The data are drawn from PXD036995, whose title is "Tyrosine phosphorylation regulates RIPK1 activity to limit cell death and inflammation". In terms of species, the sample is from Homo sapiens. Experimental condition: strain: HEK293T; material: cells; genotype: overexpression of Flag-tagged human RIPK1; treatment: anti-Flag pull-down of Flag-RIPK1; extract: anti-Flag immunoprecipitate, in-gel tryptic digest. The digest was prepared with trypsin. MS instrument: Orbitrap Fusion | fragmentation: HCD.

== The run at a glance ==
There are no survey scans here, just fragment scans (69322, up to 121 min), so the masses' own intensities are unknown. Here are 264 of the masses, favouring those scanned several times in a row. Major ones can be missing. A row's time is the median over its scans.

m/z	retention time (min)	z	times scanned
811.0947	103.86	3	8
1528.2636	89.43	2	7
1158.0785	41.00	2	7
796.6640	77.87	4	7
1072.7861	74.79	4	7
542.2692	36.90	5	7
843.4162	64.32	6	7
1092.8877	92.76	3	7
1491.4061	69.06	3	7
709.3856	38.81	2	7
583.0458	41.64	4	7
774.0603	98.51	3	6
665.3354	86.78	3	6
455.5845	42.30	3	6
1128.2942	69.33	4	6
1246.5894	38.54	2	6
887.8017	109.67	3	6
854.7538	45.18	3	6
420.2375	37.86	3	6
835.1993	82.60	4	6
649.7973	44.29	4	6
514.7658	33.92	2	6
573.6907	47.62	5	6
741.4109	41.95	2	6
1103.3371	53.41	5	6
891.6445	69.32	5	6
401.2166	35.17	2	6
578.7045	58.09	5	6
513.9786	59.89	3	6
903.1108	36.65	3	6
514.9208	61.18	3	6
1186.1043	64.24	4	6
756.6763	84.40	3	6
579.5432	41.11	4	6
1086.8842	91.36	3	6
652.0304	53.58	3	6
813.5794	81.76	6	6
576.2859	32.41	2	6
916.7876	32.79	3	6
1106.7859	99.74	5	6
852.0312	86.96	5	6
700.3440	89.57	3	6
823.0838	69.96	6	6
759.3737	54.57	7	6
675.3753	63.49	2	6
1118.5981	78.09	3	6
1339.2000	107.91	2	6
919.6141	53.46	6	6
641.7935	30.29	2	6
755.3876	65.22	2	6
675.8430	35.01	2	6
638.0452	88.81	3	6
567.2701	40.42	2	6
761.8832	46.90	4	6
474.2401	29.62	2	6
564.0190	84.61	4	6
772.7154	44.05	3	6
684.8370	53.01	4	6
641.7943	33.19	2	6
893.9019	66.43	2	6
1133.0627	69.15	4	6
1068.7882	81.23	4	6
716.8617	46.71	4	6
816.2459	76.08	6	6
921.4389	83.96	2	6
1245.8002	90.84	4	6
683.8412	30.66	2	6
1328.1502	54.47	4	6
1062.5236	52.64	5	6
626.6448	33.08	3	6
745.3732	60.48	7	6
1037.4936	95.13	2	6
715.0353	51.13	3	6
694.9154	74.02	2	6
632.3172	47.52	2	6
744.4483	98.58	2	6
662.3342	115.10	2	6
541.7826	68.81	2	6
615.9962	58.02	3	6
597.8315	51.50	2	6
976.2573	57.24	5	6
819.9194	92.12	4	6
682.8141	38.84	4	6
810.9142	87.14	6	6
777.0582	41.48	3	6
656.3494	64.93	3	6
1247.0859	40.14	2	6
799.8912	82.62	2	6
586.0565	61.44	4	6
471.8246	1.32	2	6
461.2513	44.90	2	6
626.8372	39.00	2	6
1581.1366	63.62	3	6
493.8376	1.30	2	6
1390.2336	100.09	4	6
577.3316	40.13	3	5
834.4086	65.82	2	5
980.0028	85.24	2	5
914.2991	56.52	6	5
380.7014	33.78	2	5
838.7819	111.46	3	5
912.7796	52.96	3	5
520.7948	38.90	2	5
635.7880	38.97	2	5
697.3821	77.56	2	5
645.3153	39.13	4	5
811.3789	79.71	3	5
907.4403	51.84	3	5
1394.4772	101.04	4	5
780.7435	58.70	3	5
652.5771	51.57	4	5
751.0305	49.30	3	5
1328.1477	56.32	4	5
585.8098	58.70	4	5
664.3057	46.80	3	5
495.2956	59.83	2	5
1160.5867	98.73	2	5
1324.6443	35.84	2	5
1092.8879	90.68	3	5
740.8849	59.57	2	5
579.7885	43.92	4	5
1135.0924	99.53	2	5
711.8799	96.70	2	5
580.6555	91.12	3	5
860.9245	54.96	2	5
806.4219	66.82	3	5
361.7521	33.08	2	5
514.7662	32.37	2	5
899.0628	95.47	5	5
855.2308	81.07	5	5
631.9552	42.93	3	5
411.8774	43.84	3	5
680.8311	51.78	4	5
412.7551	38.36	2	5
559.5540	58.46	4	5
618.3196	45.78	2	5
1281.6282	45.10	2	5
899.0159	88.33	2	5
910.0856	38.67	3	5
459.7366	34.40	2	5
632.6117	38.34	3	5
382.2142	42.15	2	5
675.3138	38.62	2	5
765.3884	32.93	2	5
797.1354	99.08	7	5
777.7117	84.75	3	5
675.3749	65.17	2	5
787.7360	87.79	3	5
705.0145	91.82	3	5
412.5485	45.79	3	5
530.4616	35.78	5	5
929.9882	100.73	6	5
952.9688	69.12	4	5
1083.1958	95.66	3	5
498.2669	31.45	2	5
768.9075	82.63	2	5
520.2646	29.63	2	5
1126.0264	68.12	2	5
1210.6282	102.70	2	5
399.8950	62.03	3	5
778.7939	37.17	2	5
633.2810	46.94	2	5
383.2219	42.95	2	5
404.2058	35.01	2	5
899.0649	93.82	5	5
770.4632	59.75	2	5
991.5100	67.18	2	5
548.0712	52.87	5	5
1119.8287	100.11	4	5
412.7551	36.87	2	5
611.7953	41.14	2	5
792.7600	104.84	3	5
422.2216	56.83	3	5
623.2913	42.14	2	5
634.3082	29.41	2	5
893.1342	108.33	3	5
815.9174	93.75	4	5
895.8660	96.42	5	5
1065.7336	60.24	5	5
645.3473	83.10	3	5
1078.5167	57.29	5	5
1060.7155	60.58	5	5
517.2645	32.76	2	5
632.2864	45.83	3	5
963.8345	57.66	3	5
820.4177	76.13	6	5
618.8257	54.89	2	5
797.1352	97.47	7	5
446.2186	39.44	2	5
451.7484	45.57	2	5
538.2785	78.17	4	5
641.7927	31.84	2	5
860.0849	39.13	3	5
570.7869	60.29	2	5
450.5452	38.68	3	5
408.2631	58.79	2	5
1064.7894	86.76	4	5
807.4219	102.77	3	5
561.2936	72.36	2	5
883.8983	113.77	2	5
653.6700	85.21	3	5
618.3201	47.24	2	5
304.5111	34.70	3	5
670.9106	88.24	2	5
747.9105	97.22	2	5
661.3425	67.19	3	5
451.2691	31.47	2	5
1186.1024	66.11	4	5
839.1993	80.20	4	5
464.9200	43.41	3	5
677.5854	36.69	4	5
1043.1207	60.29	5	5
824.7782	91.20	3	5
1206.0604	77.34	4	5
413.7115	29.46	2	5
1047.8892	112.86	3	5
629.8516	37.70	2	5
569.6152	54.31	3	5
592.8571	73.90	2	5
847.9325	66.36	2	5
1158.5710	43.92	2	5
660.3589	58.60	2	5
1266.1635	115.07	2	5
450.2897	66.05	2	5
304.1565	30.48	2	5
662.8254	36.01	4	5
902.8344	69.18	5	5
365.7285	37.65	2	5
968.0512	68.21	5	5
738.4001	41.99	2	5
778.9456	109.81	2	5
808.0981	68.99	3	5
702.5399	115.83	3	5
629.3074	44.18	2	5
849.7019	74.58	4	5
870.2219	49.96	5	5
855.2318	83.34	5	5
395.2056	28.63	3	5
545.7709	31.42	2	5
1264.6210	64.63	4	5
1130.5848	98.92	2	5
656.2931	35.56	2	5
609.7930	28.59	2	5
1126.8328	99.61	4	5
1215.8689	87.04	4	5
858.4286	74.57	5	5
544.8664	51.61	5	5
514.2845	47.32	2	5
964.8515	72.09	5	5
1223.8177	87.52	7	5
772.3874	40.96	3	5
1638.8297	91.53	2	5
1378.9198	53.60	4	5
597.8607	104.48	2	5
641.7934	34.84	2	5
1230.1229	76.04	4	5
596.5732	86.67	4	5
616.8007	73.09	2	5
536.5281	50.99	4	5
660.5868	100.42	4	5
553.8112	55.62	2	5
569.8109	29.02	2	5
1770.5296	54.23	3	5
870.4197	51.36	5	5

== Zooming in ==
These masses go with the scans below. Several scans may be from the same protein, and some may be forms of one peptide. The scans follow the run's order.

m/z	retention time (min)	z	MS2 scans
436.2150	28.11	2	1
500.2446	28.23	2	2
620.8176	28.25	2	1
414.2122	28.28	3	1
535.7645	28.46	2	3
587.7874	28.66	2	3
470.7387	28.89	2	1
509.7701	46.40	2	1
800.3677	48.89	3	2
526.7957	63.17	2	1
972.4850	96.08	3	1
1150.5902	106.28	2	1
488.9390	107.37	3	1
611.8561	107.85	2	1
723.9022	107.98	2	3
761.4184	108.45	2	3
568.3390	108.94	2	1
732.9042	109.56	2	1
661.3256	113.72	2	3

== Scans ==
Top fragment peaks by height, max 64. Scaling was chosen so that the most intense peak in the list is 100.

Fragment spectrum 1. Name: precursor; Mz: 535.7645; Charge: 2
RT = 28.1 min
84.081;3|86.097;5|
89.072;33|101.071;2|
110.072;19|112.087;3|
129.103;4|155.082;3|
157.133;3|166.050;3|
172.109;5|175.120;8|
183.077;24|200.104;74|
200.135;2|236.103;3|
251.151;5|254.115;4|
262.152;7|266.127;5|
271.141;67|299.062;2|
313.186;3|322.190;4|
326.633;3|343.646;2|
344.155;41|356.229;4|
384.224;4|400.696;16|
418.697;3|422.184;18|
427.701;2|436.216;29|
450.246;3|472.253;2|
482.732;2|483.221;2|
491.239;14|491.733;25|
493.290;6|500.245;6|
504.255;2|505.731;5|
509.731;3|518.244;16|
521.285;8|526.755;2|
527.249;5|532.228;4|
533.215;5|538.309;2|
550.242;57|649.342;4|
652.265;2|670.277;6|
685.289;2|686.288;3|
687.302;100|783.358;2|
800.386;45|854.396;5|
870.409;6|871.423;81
Peak annotations:
- y1, 175.120
- y2, 262.152
- y3, 422.184
- y4, 550.242
- y5, 687.302
- y5++, 344.155
- y6, 800.386
- y6++, 400.696
- y7, 871.423
- y7++, 436.216
- y8++, 500.245
- b2, 200.104
- b3, 271.141
- b4, 384.224
- b5, 521.285
- b6, 649.342
- y4-H2O, 532.228
- y4-NH3, 533.215
- y5-NH3, 670.277
- y6-NH3, 783.358
- y7-NH3, 854.396
- y7-NH3++, 427.701
- y8-H2O++, 491.239
- y8-NH3++, 491.733
- b2-NH3, 183.077
- b3-NH3, 254.115
- b5-NH3, 504.255
- a2, 172.109
- a4, 356.229
- a5, 493.290
- p-H2O++, 526.755
- p-NH3++, 527.249
- int. LH, 251.151
- int. HQ, 266.127
- int. QAL, 313.186
- int. ALH, 322.190
- int. QALH, 450.246
- Imm-L/I, 86.097
- Imm-Q, 101.071
- Imm-H, 110.072
- Imm-R-NH3, 112.087
Sequences that fit:
* AQALHQC(cam)SR | firm
From: Receptor-interacting serine/threonine-protein kinase 1 (RIPK1, Q13546)

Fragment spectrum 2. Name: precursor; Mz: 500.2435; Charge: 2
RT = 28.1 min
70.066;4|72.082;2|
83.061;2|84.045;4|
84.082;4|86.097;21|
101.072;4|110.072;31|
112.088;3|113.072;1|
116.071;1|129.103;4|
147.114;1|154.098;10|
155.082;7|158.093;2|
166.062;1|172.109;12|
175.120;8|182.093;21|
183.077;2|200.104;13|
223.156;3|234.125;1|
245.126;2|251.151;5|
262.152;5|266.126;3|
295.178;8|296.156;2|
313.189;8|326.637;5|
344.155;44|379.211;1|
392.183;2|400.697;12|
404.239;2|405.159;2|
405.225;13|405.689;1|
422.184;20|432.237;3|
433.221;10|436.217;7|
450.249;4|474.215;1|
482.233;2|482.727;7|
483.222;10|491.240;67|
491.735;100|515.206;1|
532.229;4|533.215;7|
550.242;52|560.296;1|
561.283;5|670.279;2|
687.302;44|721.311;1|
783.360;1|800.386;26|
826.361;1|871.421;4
Compared with scan 1, the neutral mass is about 71.04 Da lighter. Recurring here: scan 1's y3, y4, y5, y5++, y6, y6++, y7 and y7++. Shifted by that mass: scan 1's b3 to 200.104 (b2 here), b4 to 313.189 (b3 here), b5 to 450.249 (b4 here).
Peak annotations:
- y1, 175.120
- y2, 262.152
- y3, 422.184
- y4, 550.242
- y5, 687.302
- y5++, 344.155
- y6, 800.386
- y6++, 400.697
- y7, 871.421
- y7++, 436.217
- b2, 200.104
- b3, 313.189
- b4, 450.249
- y1-NH3, 158.093
- y2-NH3, 245.126
- y3-NH3, 405.159
- y4-H2O, 532.229
- y4-NH3, 533.215
- y5-NH3, 670.279
- y6-NH3, 783.360
- y6-NH3++, 392.183
- b2-H2O, 182.093
- b2-NH3, 183.077
- b3-H2O, 295.178
- b4-H2O, 432.237
- b4-NH3, 433.221
- b5-H2O, 560.296
- b5-NH3, 561.283
- b6-NH3, 721.311
- a1, 101.072
- a2, 172.109
- p-H2O++, 491.240
- p-NH3++, 491.735
- int. LH-CO, 223.156
- int. LH, 251.151
- int. HQ, 266.126
- int. LHQ, 379.211
- Imm-Q-NH3, 84.045
- Imm-L/I, 86.097
- Imm-H, 110.072
- Imm-R-NH3, 112.088
Sequences that fit:
* QALHQC(cam)SR | firm
From: Receptor-interacting serine/threonine-protein kinase 1 (RIPK1, Q13546)

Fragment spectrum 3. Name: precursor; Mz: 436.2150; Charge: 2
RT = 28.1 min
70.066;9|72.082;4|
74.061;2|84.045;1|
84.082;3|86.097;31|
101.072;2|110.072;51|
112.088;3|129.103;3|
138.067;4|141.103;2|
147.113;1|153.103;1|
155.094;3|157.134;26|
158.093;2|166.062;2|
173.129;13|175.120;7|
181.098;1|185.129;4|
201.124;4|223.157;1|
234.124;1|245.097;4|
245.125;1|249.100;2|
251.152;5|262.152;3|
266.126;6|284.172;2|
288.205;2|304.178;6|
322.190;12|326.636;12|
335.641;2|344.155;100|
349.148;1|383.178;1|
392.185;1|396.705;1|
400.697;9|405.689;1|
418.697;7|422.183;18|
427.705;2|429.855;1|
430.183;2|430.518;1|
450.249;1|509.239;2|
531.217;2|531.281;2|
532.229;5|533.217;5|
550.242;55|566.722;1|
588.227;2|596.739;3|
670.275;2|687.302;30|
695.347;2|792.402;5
Compared with scan 2, the neutral mass is about 128.06 Da lighter. The peaks in common include scan 2's y1, y2, y3, y4, y5, y5++ and y6++. Moved by the same mass: scan 2's b3 to 185.129 (b2 here), b4 to 322.190 (b3 here).
Peak annotations:
- y1, 175.120
- y2, 262.152
- y3, 422.183
- y4, 550.242
- y5, 687.302
- y5++, 344.155
- y6++, 400.697
- b2, 185.129
- b3, 322.190
- b4, 450.249
- y1-NH3, 158.093
- y2-NH3, 245.125
- y4-H2O, 532.229
- y4-NH3, 533.217
- y5-NH3, 670.275
- y5-NH3++, 335.641
- y6-NH3++, 392.185
- b3-H2O, 304.178
- a2, 157.134
- p-NH3++, 427.705
- int. LH-CO, 223.157
- int. LH, 251.152
- int. HQ, 266.126
- Imm-Q-NH3, 84.045
- Imm-L/I, 86.097
- Imm-Q, 101.072
- Imm-H, 110.072
- Imm-R-NH3, 112.088
Sequences that fit:
* ALHQC(cam)SR | firm
From: Receptor-interacting serine/threonine-protein kinase 1 (RIPK1, Q13546)

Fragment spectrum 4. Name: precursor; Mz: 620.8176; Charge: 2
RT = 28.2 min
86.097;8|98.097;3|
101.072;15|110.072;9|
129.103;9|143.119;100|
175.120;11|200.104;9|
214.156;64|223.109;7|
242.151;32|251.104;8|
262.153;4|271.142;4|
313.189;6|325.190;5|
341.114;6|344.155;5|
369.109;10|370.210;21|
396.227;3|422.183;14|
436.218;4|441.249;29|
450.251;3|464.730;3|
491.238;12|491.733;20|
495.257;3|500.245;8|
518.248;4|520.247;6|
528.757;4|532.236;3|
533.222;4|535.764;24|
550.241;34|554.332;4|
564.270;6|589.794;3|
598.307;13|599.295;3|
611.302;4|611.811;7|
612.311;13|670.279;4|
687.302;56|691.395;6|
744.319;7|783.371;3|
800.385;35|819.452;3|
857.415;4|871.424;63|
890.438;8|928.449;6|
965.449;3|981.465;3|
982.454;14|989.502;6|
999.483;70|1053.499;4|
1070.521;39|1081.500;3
Against scan 1, this peptide measures about 170.11 Da heavier. Recurring here: scan 1's y3, y4, y5, y5++, y6, y7, y7++ and y8++. Moved by the same mass: that scan's b2 to 370.210 (b3 here), b3 to 441.249 (b4 here), b4 to 554.332 (b5 here), b5 to 691.395 (b6 here), b6 to 819.452 (b7 here).
Peak annotations:
- y1, 175.120
- y2, 262.153
- y3, 422.183
- y4, 550.241
- y5, 687.302
- y5++, 344.155
- y6, 800.385
- y7, 871.424
- y7++, 436.218
- y8, 999.483
- y8++, 500.245
- y9, 1070.521
- y9++, 535.764
- b2, 242.151
- b3, 370.210
- b4, 441.249
- b5, 554.332
- b6, 691.395
- b7, 819.452
- y4-H2O, 532.236
- y4-NH3, 533.222
- y5-NH3, 670.279
- y8-H2O, 981.465
- y8-NH3, 982.454
- y8-H2O++, 491.238
- y8-NH3++, 491.733
- y9-NH3, 1053.499
- a1, 143.119
- a2, 214.156
- p-H2O++, 611.811
- int. AQ, 200.104
- int. AQA, 271.142
- int. QAL, 313.189
- int. QALH, 450.251
- Imm-L/I, 86.097
- Imm-Q, 101.072
- Imm-H, 110.072
Sequences that fit:
* (cam)-LAQALHQC(cam)SR | good
From: Receptor-interacting serine/threonine-protein kinase 1 (RIPK1, Q13546)

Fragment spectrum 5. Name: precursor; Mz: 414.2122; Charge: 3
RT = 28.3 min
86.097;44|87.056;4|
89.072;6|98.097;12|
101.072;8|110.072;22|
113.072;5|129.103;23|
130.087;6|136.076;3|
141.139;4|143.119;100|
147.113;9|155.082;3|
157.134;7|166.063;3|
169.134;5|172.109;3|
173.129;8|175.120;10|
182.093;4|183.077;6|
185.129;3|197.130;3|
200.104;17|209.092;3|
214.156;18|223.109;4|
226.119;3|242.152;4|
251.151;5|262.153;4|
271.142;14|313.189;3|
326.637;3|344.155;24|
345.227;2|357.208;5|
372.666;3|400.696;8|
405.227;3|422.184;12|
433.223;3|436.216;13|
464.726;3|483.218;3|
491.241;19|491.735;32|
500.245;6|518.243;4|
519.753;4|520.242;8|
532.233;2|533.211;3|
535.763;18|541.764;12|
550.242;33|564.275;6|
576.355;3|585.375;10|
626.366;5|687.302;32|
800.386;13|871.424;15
Peak annotations: no ion series assigned
Sequences that fit: no peptide assigned

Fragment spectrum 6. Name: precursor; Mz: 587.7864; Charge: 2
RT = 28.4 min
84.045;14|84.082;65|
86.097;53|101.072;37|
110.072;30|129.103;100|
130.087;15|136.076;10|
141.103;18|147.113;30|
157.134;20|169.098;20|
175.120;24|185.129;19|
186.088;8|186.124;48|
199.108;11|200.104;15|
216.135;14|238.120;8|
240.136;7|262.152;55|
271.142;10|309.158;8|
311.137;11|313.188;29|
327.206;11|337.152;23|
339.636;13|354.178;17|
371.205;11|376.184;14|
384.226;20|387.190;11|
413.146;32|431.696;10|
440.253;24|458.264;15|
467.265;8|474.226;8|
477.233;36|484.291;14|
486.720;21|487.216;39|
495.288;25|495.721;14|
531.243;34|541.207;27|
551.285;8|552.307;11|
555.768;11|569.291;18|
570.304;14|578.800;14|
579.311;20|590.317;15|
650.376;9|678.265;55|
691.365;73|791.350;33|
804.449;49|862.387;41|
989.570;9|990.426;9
Against scan 1, this peptide measures about 104.04 Da heavier. Recurring here: scan 1's y1 and y2. Shifted by that mass: scan 1's y5 to 791.350 (y6 here).
Peak annotations:
- y1, 175.120
- y2, 262.152
- y3, 413.146
- y4, 541.207
- y5, 678.265
- y5++, 339.636
- y6, 791.350
- y7, 862.387
- y7++, 431.696
- y9++, 531.243
- b2, 185.129
- b3, 313.188
- b4, 384.226
- y8-H2O++, 486.720
- y8-NH3++, 487.216
- a2, 157.134
- int. AQA, 271.142
- Imm-Q-NH3, 84.045
- Imm-L/I, 86.097
- Imm-Q, 101.072
- Imm-H, 110.072
Sequences that fit:
* LAQALHQC(triox)SR | good
From: Receptor-interacting serine/threonine-protein kinase 1 (RIPK1, Q13546)

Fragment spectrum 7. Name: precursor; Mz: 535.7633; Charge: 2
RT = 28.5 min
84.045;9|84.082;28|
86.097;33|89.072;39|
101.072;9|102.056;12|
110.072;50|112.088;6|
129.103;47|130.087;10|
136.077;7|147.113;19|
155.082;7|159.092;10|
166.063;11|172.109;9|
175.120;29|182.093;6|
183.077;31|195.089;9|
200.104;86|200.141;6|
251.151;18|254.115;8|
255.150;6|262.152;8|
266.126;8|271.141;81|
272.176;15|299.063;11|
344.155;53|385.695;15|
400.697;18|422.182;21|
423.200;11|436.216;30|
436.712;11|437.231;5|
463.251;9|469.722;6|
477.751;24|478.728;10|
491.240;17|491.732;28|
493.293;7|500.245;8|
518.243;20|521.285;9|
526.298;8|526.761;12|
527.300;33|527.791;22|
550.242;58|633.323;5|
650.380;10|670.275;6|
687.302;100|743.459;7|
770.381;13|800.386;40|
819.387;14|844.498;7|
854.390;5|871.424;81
Same precursor as scan 1 and at about the same time. Recurring here: that scan's y4, y5, y5++, y6, y6++, y7, y7++ and y8++.
Peak annotations:
- y1, 175.120
- y2, 262.152
- y3, 422.182
- y4, 550.242
- y5, 687.302
- y5++, 344.155
- y6, 800.386
- y6++, 400.697
- y7, 871.424
- y7++, 436.216
- y8++, 500.245
- b2, 200.104
- b3, 271.141
- b5, 521.285
- y5-NH3, 670.275
- y7-NH3, 854.390
- y8-H2O++, 491.240
- y8-NH3++, 491.732
- b2-H2O, 182.093
- b2-NH3, 183.077
- b3-NH3, 254.115
- a2, 172.109
- a5, 493.293
- p-H2O++, 526.761
- int. LH, 251.151
- int. HQ, 266.126
- Imm-Q-NH3, 84.045
- Imm-L/I, 86.097
- Imm-Q, 101.072
- Imm-H, 110.072
- Imm-R-NH3, 112.088
Sequences that fit:
* AQALHQC(cam)SR | firm
From: Receptor-interacting serine/threonine-protein kinase 1 (RIPK1, Q13546)

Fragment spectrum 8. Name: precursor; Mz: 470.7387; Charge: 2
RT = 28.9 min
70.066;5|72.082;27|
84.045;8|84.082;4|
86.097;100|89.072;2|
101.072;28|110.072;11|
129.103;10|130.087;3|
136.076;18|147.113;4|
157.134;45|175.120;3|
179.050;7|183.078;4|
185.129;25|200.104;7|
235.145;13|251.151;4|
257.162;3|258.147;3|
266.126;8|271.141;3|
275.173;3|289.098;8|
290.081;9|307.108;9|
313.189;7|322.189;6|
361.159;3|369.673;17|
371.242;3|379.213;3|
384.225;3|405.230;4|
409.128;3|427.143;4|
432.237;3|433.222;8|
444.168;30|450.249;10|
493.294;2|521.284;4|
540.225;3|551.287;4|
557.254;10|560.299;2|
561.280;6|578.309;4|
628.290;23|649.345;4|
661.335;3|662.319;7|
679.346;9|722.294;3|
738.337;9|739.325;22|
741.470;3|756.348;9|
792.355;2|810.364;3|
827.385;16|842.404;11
Compared with scan 6, this peptide measures about 234.10 Da lighter. The peaks in common include scan 6's b2, b3 and b4. Shifted by that mass: that scan's y3 to 179.050 (y1 here), y4 to 307.108 (y2 here), y5 to 444.168 (y3 here), y6 to 557.254 (y4 here), y7 to 628.290 (y5 here).
Peak annotations:
- y1, 179.050
- y2, 307.108
- y3, 444.168
- y4, 557.254
- y5, 628.290
- y6, 756.348
- y7, 827.385
- b2, 185.129
- b3, 313.189
- b4, 384.225
- y2-H2O, 289.098
- y2-NH3, 290.081
- y3-NH3, 427.143
- y4-NH3, 540.225
- y6-NH3, 739.325
- y7-NH3, 810.364
- a2, 157.134
- int. AQ, 200.104
- int. LH, 251.151
- int. HQ, 266.126
- int. AQA, 271.141
- int. ALH, 322.189
- int. LHQ, 379.213
- int. QALH, 450.249
- Imm-Q-NH3, 84.045
- Imm-L/I, 86.097
- Imm-Q, 101.072
- Imm-H, 110.072
Sequences that fit:
* LAQALHQC(cam) | firm
From: Receptor-interacting serine/threonine-protein kinase 1 (RIPK1, Q13546)

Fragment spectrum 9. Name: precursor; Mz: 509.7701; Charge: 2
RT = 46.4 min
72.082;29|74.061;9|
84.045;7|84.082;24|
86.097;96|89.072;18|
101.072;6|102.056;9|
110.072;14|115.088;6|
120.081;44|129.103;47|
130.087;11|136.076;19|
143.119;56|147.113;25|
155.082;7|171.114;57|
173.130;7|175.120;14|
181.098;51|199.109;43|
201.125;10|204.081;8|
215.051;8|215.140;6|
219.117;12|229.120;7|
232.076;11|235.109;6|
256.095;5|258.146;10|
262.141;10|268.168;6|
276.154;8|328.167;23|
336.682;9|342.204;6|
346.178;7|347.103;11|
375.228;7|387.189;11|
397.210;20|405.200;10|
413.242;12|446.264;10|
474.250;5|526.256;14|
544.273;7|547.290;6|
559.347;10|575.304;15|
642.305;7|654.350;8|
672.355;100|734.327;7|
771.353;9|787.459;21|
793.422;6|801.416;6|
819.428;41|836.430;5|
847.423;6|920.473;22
Peak annotations:
- y1, 147.113
- y2, 262.141
- y3, 375.228
- y4, 446.264
- y5, 559.347
- y7, 787.459
- y8++, 474.250
- b2, 232.076
- b3, 347.103
- y1-H2O, 129.103
- y1-NH3, 130.087
- a2, 204.081
- int. DIL, 342.204
- int. DILA, 413.242
- Imm-K-NH3, 84.082
- Imm-L/I, 86.097
Sequences that fit:
* AC(cam)DILAIDK | firm
From: DNA fragmentation factor subunit alpha (DFFA, O00273)
Likely co-fragmented peptide: PTFPGIEEK, 2+, precursor 509.27. Ions: b2 199.109, b3 346.178, y3 405.200, y5 575.304, y6 672.355, y7 819.428, y8 920.473

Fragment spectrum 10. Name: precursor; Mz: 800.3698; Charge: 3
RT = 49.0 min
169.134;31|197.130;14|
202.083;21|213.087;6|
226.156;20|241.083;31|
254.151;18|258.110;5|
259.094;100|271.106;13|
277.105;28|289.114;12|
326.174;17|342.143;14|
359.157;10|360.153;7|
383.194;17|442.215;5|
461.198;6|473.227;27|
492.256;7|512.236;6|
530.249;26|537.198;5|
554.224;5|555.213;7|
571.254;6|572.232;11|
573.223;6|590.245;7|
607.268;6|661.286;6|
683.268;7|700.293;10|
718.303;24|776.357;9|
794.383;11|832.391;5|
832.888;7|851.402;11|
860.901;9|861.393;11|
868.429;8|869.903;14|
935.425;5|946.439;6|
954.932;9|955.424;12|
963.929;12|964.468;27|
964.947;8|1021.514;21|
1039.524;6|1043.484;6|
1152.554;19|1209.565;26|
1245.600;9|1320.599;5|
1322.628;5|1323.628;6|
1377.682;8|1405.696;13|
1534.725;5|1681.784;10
Peak annotations: no ion series assigned
Sequences that fit: unknown

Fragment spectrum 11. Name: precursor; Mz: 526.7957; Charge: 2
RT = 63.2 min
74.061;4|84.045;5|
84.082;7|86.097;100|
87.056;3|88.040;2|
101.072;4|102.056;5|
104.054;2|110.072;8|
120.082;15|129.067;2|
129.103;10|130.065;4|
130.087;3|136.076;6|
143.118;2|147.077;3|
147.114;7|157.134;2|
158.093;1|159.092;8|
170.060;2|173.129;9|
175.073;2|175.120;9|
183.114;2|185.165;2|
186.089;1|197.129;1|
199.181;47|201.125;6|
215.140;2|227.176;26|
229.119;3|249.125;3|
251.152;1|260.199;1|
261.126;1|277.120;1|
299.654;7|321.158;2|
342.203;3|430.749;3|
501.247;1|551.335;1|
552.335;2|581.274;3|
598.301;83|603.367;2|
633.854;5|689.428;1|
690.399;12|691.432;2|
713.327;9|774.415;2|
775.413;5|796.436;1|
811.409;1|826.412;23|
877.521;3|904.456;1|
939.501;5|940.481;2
Peak annotations:
- y1, 175.120
- y3, 501.247
- y4, 598.301
- y4++, 299.654
- y5, 713.327
- y6, 826.412
- y7, 939.501
- b2, 227.176
- y1-NH3, 158.093
- y2-NH3, 321.158
- y4-NH3, 581.274
- a2, 199.181
- int. LD-CO, 201.125
- int. LD, 229.119
- int. PY, 261.126
- int. LLD, 342.203
- Imm-L/I, 86.097
- Imm-D, 88.040
- Imm-Y, 136.076
Sequences that fit:
* LLLDPYYR | fair
* ILLDPYYR | speculative
These differ only by I and L, which have the same mass.
From: Phosphatidylinositol-3,5-bisphosphate 3-phosphatase MTMR3 (MTMR3, Q13615) (or a close relative)

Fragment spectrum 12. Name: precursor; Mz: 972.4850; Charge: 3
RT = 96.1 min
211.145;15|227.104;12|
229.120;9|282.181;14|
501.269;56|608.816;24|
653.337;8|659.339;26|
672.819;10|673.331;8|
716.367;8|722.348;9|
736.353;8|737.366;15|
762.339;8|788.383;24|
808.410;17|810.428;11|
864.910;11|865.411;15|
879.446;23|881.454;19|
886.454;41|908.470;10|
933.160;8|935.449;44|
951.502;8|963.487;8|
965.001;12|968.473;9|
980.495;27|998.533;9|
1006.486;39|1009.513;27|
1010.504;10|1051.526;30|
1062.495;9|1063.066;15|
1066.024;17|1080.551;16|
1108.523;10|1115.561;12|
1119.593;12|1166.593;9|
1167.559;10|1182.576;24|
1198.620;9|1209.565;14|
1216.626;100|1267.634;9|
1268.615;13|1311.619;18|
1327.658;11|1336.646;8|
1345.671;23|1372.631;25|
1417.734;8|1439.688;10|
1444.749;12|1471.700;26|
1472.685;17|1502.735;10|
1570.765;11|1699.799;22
Peak annotations: no ion series assigned
Sequences that fit: no peptide assigned

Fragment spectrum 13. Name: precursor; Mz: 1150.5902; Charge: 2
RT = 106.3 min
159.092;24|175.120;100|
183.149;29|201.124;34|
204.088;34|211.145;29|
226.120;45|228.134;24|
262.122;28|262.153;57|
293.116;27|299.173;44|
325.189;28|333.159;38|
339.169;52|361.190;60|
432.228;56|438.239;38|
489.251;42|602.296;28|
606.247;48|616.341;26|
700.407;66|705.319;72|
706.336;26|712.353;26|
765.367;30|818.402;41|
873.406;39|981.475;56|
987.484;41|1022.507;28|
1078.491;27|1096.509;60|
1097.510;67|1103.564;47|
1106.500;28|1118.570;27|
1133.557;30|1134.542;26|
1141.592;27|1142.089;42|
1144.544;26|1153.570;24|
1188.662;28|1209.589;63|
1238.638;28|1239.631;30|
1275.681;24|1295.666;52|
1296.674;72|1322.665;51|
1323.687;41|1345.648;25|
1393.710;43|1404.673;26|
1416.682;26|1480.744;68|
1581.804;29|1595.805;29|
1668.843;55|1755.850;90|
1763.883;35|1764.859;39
Peak annotations:
- y4, 489.251
- y6, 705.319
- y7, 818.402
- y8, 981.475
- y9, 1096.509
- y10, 1209.589
- y11, 1322.665
- y12, 1393.710
- y13, 1480.744
- y14, 1581.804
- y15, 1668.843
- y16, 1755.850
- b3, 361.190
- b4, 432.228
- y9-H2O, 1078.491
- p-H2O++, 1141.592
- p-NH3++, 1142.089
- int. NAL, 299.173
- int. FNA, 333.159
- y9 13C, 1097.510
Sequences that fit:
* VFNALSSTSAIIDYLTDHYGI | firm
From: tRNA-dihydrouridine(20a/20b) synthase [NAD(P)+]-like (DUS4L, O95620)

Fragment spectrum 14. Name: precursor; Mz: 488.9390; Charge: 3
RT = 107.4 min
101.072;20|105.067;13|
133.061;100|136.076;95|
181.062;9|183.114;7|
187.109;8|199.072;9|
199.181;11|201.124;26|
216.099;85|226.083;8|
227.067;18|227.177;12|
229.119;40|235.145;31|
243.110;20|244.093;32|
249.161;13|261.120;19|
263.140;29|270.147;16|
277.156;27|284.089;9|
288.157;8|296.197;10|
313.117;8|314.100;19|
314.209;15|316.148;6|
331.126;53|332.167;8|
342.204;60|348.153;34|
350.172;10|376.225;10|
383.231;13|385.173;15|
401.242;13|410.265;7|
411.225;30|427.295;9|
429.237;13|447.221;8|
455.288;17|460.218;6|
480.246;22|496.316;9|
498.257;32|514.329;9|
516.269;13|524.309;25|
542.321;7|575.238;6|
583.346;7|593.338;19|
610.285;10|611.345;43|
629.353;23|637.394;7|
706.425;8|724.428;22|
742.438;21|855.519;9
Peak annotations:
- y1, 133.061
- y2, 261.120
- y3, 348.153
- y4, 447.221
- y5, 610.285
- b2, 229.119
- b3, 342.204
- b4, 455.288
- b5, 542.321
- b6, 629.353
- b7, 742.438
- b8, 855.519
- y2-H2O, 243.110
- y2-NH3, 244.093
- y3-NH3, 331.126
- b5-H2O, 524.309
- b6-H2O, 611.345
- b7-H2O, 724.428
- a2, 201.124
- a3, 314.209
- a4, 427.295
- a5, 514.329
- int. VS, 187.109
- int. LL-CO, 199.181
- int. SQ, 216.099
- int. LL, 227.177
- int. YV-CO, 235.145
- int. IY-CO, 249.161
- int. YV, 263.140
- int. LSS-H2O, 270.147
- int. IY, 277.156
- int. LSS, 288.157
- int. YVS, 350.172
- int. IYV, 376.225
- int. LLSS, 401.242
- int. DLLS, 429.237
- Imm-Q, 101.072
- Imm-Y, 136.076
Sequences that fit:
* IDLLSSLIYVSQN | firm
From: Receptor-interacting serine/threonine-protein kinase 1 (RIPK1, Q13546)

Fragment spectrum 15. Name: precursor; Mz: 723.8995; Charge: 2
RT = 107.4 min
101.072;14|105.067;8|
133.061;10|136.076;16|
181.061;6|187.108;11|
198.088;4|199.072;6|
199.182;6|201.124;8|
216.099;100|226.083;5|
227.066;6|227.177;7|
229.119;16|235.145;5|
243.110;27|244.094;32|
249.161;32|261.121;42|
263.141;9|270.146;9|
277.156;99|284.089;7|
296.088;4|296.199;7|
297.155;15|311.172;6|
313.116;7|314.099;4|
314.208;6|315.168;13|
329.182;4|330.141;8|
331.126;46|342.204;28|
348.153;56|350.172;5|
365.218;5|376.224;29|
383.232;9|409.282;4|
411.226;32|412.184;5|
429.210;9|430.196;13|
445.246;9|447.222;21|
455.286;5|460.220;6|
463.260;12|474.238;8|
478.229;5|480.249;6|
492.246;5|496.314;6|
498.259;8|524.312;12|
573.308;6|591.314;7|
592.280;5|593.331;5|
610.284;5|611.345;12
Peak annotations: no ion series assigned
Sequences that fit: no confident match

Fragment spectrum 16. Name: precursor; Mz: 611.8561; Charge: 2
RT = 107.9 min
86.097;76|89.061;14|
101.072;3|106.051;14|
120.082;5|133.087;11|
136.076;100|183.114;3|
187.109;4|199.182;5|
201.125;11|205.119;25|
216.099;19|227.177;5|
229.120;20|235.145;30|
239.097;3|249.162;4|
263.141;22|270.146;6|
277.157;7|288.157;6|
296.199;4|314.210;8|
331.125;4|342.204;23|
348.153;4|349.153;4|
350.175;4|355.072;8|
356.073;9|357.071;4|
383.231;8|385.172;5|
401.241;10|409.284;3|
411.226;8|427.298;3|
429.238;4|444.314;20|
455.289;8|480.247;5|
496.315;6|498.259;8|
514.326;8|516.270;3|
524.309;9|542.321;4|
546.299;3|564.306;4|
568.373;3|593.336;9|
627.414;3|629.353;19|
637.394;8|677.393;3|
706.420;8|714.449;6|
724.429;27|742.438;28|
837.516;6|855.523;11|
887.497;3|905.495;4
Compared with scan 14, this peptide measures about 242.10 Da lighter. Shared peaks include scan 14's b2, b3, b4, b5, b6, b7 and b8. Moved by the same mass: scan 14's y3 to 106.051 (y1 here), y4 to 205.119 (y2 here).
Peak annotations:
- y1, 106.051
- y2, 205.119
- b2, 229.120
- b3, 342.204
- b4, 455.289
- b5, 542.321
- b6, 629.353
- b7, 742.438
- b8, 855.523
- y2-H2O, 187.109
- y3-H2O, 350.175
- b5-H2O, 524.309
- b7-H2O, 724.429
- b8-H2O, 837.516
- a2, 201.125
- a3, 314.210
- a5, 514.326
- int. LL-CO, 199.182
- int. LL, 227.177
- int. YV-CO, 235.145
- int. IY-CO, 249.162
- int. YV, 263.141
- int. LSS-H2O, 270.146
- int. IY, 277.157
- int. LSS, 288.157
- int. LLSS, 401.241
- int. DLLS, 429.238
- Imm-L/I, 86.097
- Imm-Y, 136.076
Sequences that fit:
* IDLLSSLIYVS | firm
From: Receptor-interacting serine/threonine-protein kinase 1 (RIPK1, Q13546)

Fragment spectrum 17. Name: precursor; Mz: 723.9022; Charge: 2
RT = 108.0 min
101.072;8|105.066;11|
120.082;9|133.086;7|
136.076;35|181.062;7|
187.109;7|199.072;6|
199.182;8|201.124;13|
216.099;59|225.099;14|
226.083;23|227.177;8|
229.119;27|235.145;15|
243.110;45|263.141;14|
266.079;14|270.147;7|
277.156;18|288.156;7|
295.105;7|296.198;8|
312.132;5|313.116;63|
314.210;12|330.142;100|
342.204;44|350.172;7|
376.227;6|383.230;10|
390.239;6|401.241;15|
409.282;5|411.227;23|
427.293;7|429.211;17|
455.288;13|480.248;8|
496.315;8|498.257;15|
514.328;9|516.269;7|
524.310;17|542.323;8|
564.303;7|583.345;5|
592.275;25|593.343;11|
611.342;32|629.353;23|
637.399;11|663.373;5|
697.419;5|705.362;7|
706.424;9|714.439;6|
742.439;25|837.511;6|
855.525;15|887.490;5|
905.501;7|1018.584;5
Peak annotations: no ion series assigned
Sequences that fit: unassigned

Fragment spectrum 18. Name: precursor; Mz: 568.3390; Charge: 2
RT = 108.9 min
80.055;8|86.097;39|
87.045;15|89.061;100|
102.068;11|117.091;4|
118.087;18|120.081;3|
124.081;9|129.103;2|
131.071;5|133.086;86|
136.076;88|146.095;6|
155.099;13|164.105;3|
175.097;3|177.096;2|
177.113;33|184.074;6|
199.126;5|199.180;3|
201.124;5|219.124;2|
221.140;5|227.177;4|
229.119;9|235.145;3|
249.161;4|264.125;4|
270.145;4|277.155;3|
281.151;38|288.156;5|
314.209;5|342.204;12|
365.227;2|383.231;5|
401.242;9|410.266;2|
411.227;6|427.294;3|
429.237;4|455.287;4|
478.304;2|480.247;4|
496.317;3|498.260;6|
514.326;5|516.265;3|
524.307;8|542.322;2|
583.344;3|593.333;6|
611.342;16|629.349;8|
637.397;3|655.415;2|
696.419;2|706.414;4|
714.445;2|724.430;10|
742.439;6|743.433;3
Relative to scan 16, this peptide measures about 87.03 Da lighter. Shared peaks include that scan's b2, b3, b4, b5, b6 and b7. Moved by the same mass: scan 16's y2 to 118.087 (y1 here).
Peak annotations:
- y1, 118.087
- y2, 281.151
- b2, 229.119
- b3, 342.204
- b4, 455.287
- b5, 542.322
- b6, 629.349
- b7, 742.439
- b5-H2O, 524.307
- b6-H2O, 611.342
- b7-H2O, 724.430
- a2, 201.124
- a3, 314.209
- a4, 427.294
- a5, 514.326
- a7, 714.445
- int. LSS-H2O, 270.145
- int. LSS, 288.156
- int. LLSS, 401.242
- int. DLLS, 429.237
- Imm-L/I, 86.097
- Imm-Y, 136.076
Sequences that fit:
* IDLLSSLIYV | firm
From: Receptor-interacting serine/threonine-protein kinase 1 (RIPK1, Q13546)

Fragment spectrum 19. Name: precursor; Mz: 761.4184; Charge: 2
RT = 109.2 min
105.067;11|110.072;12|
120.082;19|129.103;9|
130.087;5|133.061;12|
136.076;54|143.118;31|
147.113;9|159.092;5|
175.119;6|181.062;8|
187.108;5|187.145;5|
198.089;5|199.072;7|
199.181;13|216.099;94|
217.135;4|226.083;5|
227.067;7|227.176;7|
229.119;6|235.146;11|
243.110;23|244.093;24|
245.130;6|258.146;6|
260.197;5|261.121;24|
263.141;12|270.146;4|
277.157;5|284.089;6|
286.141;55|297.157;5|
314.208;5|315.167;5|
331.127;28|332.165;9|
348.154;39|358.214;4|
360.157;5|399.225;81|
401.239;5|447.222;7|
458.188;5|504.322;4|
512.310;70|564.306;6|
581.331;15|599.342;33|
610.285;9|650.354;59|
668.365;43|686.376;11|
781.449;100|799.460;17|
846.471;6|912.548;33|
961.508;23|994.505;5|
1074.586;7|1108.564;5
Compared with scan 14, this peptide measures about 57.03 Da heavier. Shared peaks include scan 14's y1, y2, y3, y4 and y5. Moved by the same mass: that scan's b2 to 286.141, b3 to 399.225, b4 to 512.310, b5 to 599.342, b6 to 686.376.
Peak annotations:
- y1, 133.061
- y2, 261.121
- y3, 348.154
- y4, 447.222
- y5, 610.285
- b2, 286.141
- b3, 399.225
- b4, 512.310
- b5, 599.342
- b6, 686.376
- b7, 799.460
- b8, 912.548
- y2-H2O, 243.110
- y2-NH3, 244.093
- y3-NH3, 331.127
- b5-H2O, 581.331
- b6-H2O, 668.365
- b7-H2O, 781.449
- a1, 143.118
- a2, 258.146
- int. VS, 187.108
- int. SQ-H2O, 198.089
- int. LL-CO, 199.181
- int. SQ, 216.099
- int. LL, 227.176
- int. DL, 229.119
- int. YV-CO, 235.146
- int. YV, 263.141
- int. IY, 277.157
- int. VSQ-H2O, 297.157
- int. LLS, 314.208
- int. VSQ, 315.167
- int. LLSS, 401.239
- Imm-Y, 136.076
Sequences that fit:
* (cam)-IDLLSSLIYVSQN | fair
From: Receptor-interacting serine/threonine-protein kinase 1 (RIPK1, Q13546), if the peptide is right

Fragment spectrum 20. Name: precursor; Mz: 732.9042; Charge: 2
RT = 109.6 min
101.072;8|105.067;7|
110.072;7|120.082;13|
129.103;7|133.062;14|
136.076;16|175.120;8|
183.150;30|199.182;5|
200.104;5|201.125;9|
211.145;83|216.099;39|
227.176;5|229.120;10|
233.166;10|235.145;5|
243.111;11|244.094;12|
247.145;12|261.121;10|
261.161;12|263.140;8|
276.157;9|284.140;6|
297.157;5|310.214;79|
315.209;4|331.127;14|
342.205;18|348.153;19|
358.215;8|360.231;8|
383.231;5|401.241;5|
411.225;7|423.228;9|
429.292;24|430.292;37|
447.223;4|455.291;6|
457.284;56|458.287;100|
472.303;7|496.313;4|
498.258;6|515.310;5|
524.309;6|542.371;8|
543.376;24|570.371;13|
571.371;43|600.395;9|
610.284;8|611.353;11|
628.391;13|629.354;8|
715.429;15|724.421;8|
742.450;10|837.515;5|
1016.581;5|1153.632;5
Same neutral mass as scan 14, at another charge, but 2 min later. The peaks in common include that scan's b3, b4, b6, y1, y2, y3, y4 and y5.
Peak annotations:
- y1, 133.062
- y2, 261.121
- y3, 348.153
- y4, 447.223
- y5, 610.284
- b2, 229.120
- b3, 342.205
- b4, 455.291
- b6, 629.354
- y2-H2O, 243.111
- y2-NH3, 244.094
- y3-NH3, 331.127
- b5-H2O, 524.309
- b8-H2O, 837.515
- a2, 201.125
- Imm-Q, 101.072
- Imm-Y, 136.076
Sequences that fit:
* IDLLSSLIYVSQN | firm
From: Receptor-interacting serine/threonine-protein kinase 1 (RIPK1, Q13546)

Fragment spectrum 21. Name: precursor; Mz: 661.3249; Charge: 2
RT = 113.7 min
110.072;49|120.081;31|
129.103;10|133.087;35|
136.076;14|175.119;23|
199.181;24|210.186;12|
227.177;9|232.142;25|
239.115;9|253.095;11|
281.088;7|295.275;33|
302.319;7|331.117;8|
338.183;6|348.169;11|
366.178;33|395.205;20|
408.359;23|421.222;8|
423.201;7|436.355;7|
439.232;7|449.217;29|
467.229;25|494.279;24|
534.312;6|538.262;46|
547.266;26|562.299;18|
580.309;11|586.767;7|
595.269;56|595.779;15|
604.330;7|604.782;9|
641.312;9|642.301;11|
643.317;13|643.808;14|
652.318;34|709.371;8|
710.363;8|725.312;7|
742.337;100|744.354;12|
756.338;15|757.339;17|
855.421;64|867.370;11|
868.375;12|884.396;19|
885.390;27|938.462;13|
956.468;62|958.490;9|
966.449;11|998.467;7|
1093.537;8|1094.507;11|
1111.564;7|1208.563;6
Peak annotations:
- y1, 175.119
- y2, 338.183
- y6, 855.421
- y7, 956.468
- y8, 1093.537
- y8++, 547.266
- y9, 1208.563
- y9++, 604.782
- b3, 366.178
- b4, 467.229
- y7-H2O, 938.462
- y8-H2O++, 538.262
- y9-H2O++, 595.779
- b3-H2O, 348.169
- b4-H2O, 449.217
- b8-H2O, 966.449
- a4, 439.232
- p-H2O++, 652.318
- int. HT, 239.115
- int. DH, 253.095
- Imm-H, 110.072
- Imm-F, 120.081
- Imm-Y, 136.076
Sequences that fit:
* LDHTQQNFYR | firm
From: Transcriptional repressor RHIT (ZNF205, O95201)

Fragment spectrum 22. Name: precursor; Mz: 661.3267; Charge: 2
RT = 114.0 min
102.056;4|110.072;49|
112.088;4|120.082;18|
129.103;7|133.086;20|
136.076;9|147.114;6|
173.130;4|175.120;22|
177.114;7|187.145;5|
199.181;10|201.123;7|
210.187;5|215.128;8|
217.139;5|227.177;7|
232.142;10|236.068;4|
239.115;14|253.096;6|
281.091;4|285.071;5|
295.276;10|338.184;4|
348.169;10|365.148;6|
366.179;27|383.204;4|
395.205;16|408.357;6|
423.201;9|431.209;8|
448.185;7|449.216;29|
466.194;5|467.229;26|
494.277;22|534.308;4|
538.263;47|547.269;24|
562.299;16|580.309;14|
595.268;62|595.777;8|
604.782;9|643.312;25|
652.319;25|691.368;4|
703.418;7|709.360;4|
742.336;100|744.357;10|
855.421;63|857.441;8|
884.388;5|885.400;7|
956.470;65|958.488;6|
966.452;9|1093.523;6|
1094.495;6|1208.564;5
Same precursor as scan 21 and at about the same time. Shared peaks include that scan's y1, y2, y6, y7, y8, y8++, y9 and y9++.
Peak annotations:
- y1, 175.120
- y2, 338.184
- y6, 855.421
- y7, 956.470
- y8, 1093.523
- y8++, 547.269
- y9, 1208.564
- y9++, 604.782
- b3, 366.179
- b4, 467.229
- y8-H2O++, 538.263
- y9-H2O++, 595.777
- b3-H2O, 348.169
- b4-H2O, 449.216
- b8-H2O, 966.452
- a2, 201.123
- p-H2O++, 652.319
- int. HT, 239.115
- int. DH, 253.096
- Imm-H, 110.072
- Imm-R-NH3, 112.088
- Imm-F, 120.082
- Imm-Y, 136.076
Sequences that fit:
* LDHTQQNFYR | good
From: Transcriptional repressor RHIT (ZNF205, O95201)

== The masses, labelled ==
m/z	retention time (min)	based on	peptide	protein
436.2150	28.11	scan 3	ALHQC(cam)SR	RIPK1
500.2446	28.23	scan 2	QALHQC(cam)SR	RIPK1
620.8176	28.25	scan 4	(cam)-LAQALHQC(cam)SR	RIPK1
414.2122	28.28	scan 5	unassigned	-
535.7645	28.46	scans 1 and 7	AQALHQC(cam)SR	RIPK1
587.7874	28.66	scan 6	LAQALHQC(triox)SR	RIPK1
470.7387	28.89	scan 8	LAQALHQC(cam)	RIPK1
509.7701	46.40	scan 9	AC(cam)DILAIDK	DFFA
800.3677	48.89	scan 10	unassigned	-
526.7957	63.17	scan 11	LLLDPYYR (I or L uncertain)	MTMR3 (or a close relative)
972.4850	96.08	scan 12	unassigned	-
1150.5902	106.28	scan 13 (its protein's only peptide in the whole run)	VFNALSSTSAIIDYLTDHYGI	DUS4L (rests on one peptide)
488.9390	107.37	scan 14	IDLLSSLIYVSQN	RIPK1
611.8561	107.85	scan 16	IDLLSSLIYVS	RIPK1
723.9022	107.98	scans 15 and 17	unassigned	-
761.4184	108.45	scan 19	(cam)-IDLLSSLIYVSQN (uncertain)	RIPK1, if the peptide is right
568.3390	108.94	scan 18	IDLLSSLIYV	RIPK1
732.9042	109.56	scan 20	IDLLSSLIYVSQN	RIPK1
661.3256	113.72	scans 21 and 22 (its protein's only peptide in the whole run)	LDHTQQNFYR	ZNF205 (rests on one peptide)

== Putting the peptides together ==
- Scans 1, 2, 3, 4, 6, 7, 8, 14, 16, 18 and 20: 8 peptides of Receptor-interacting serine/threonine-protein kinase 1 (RIPK1, Q13546). These scans cover residues 649-671 of its 671 residues. Scan 19 may belong here too.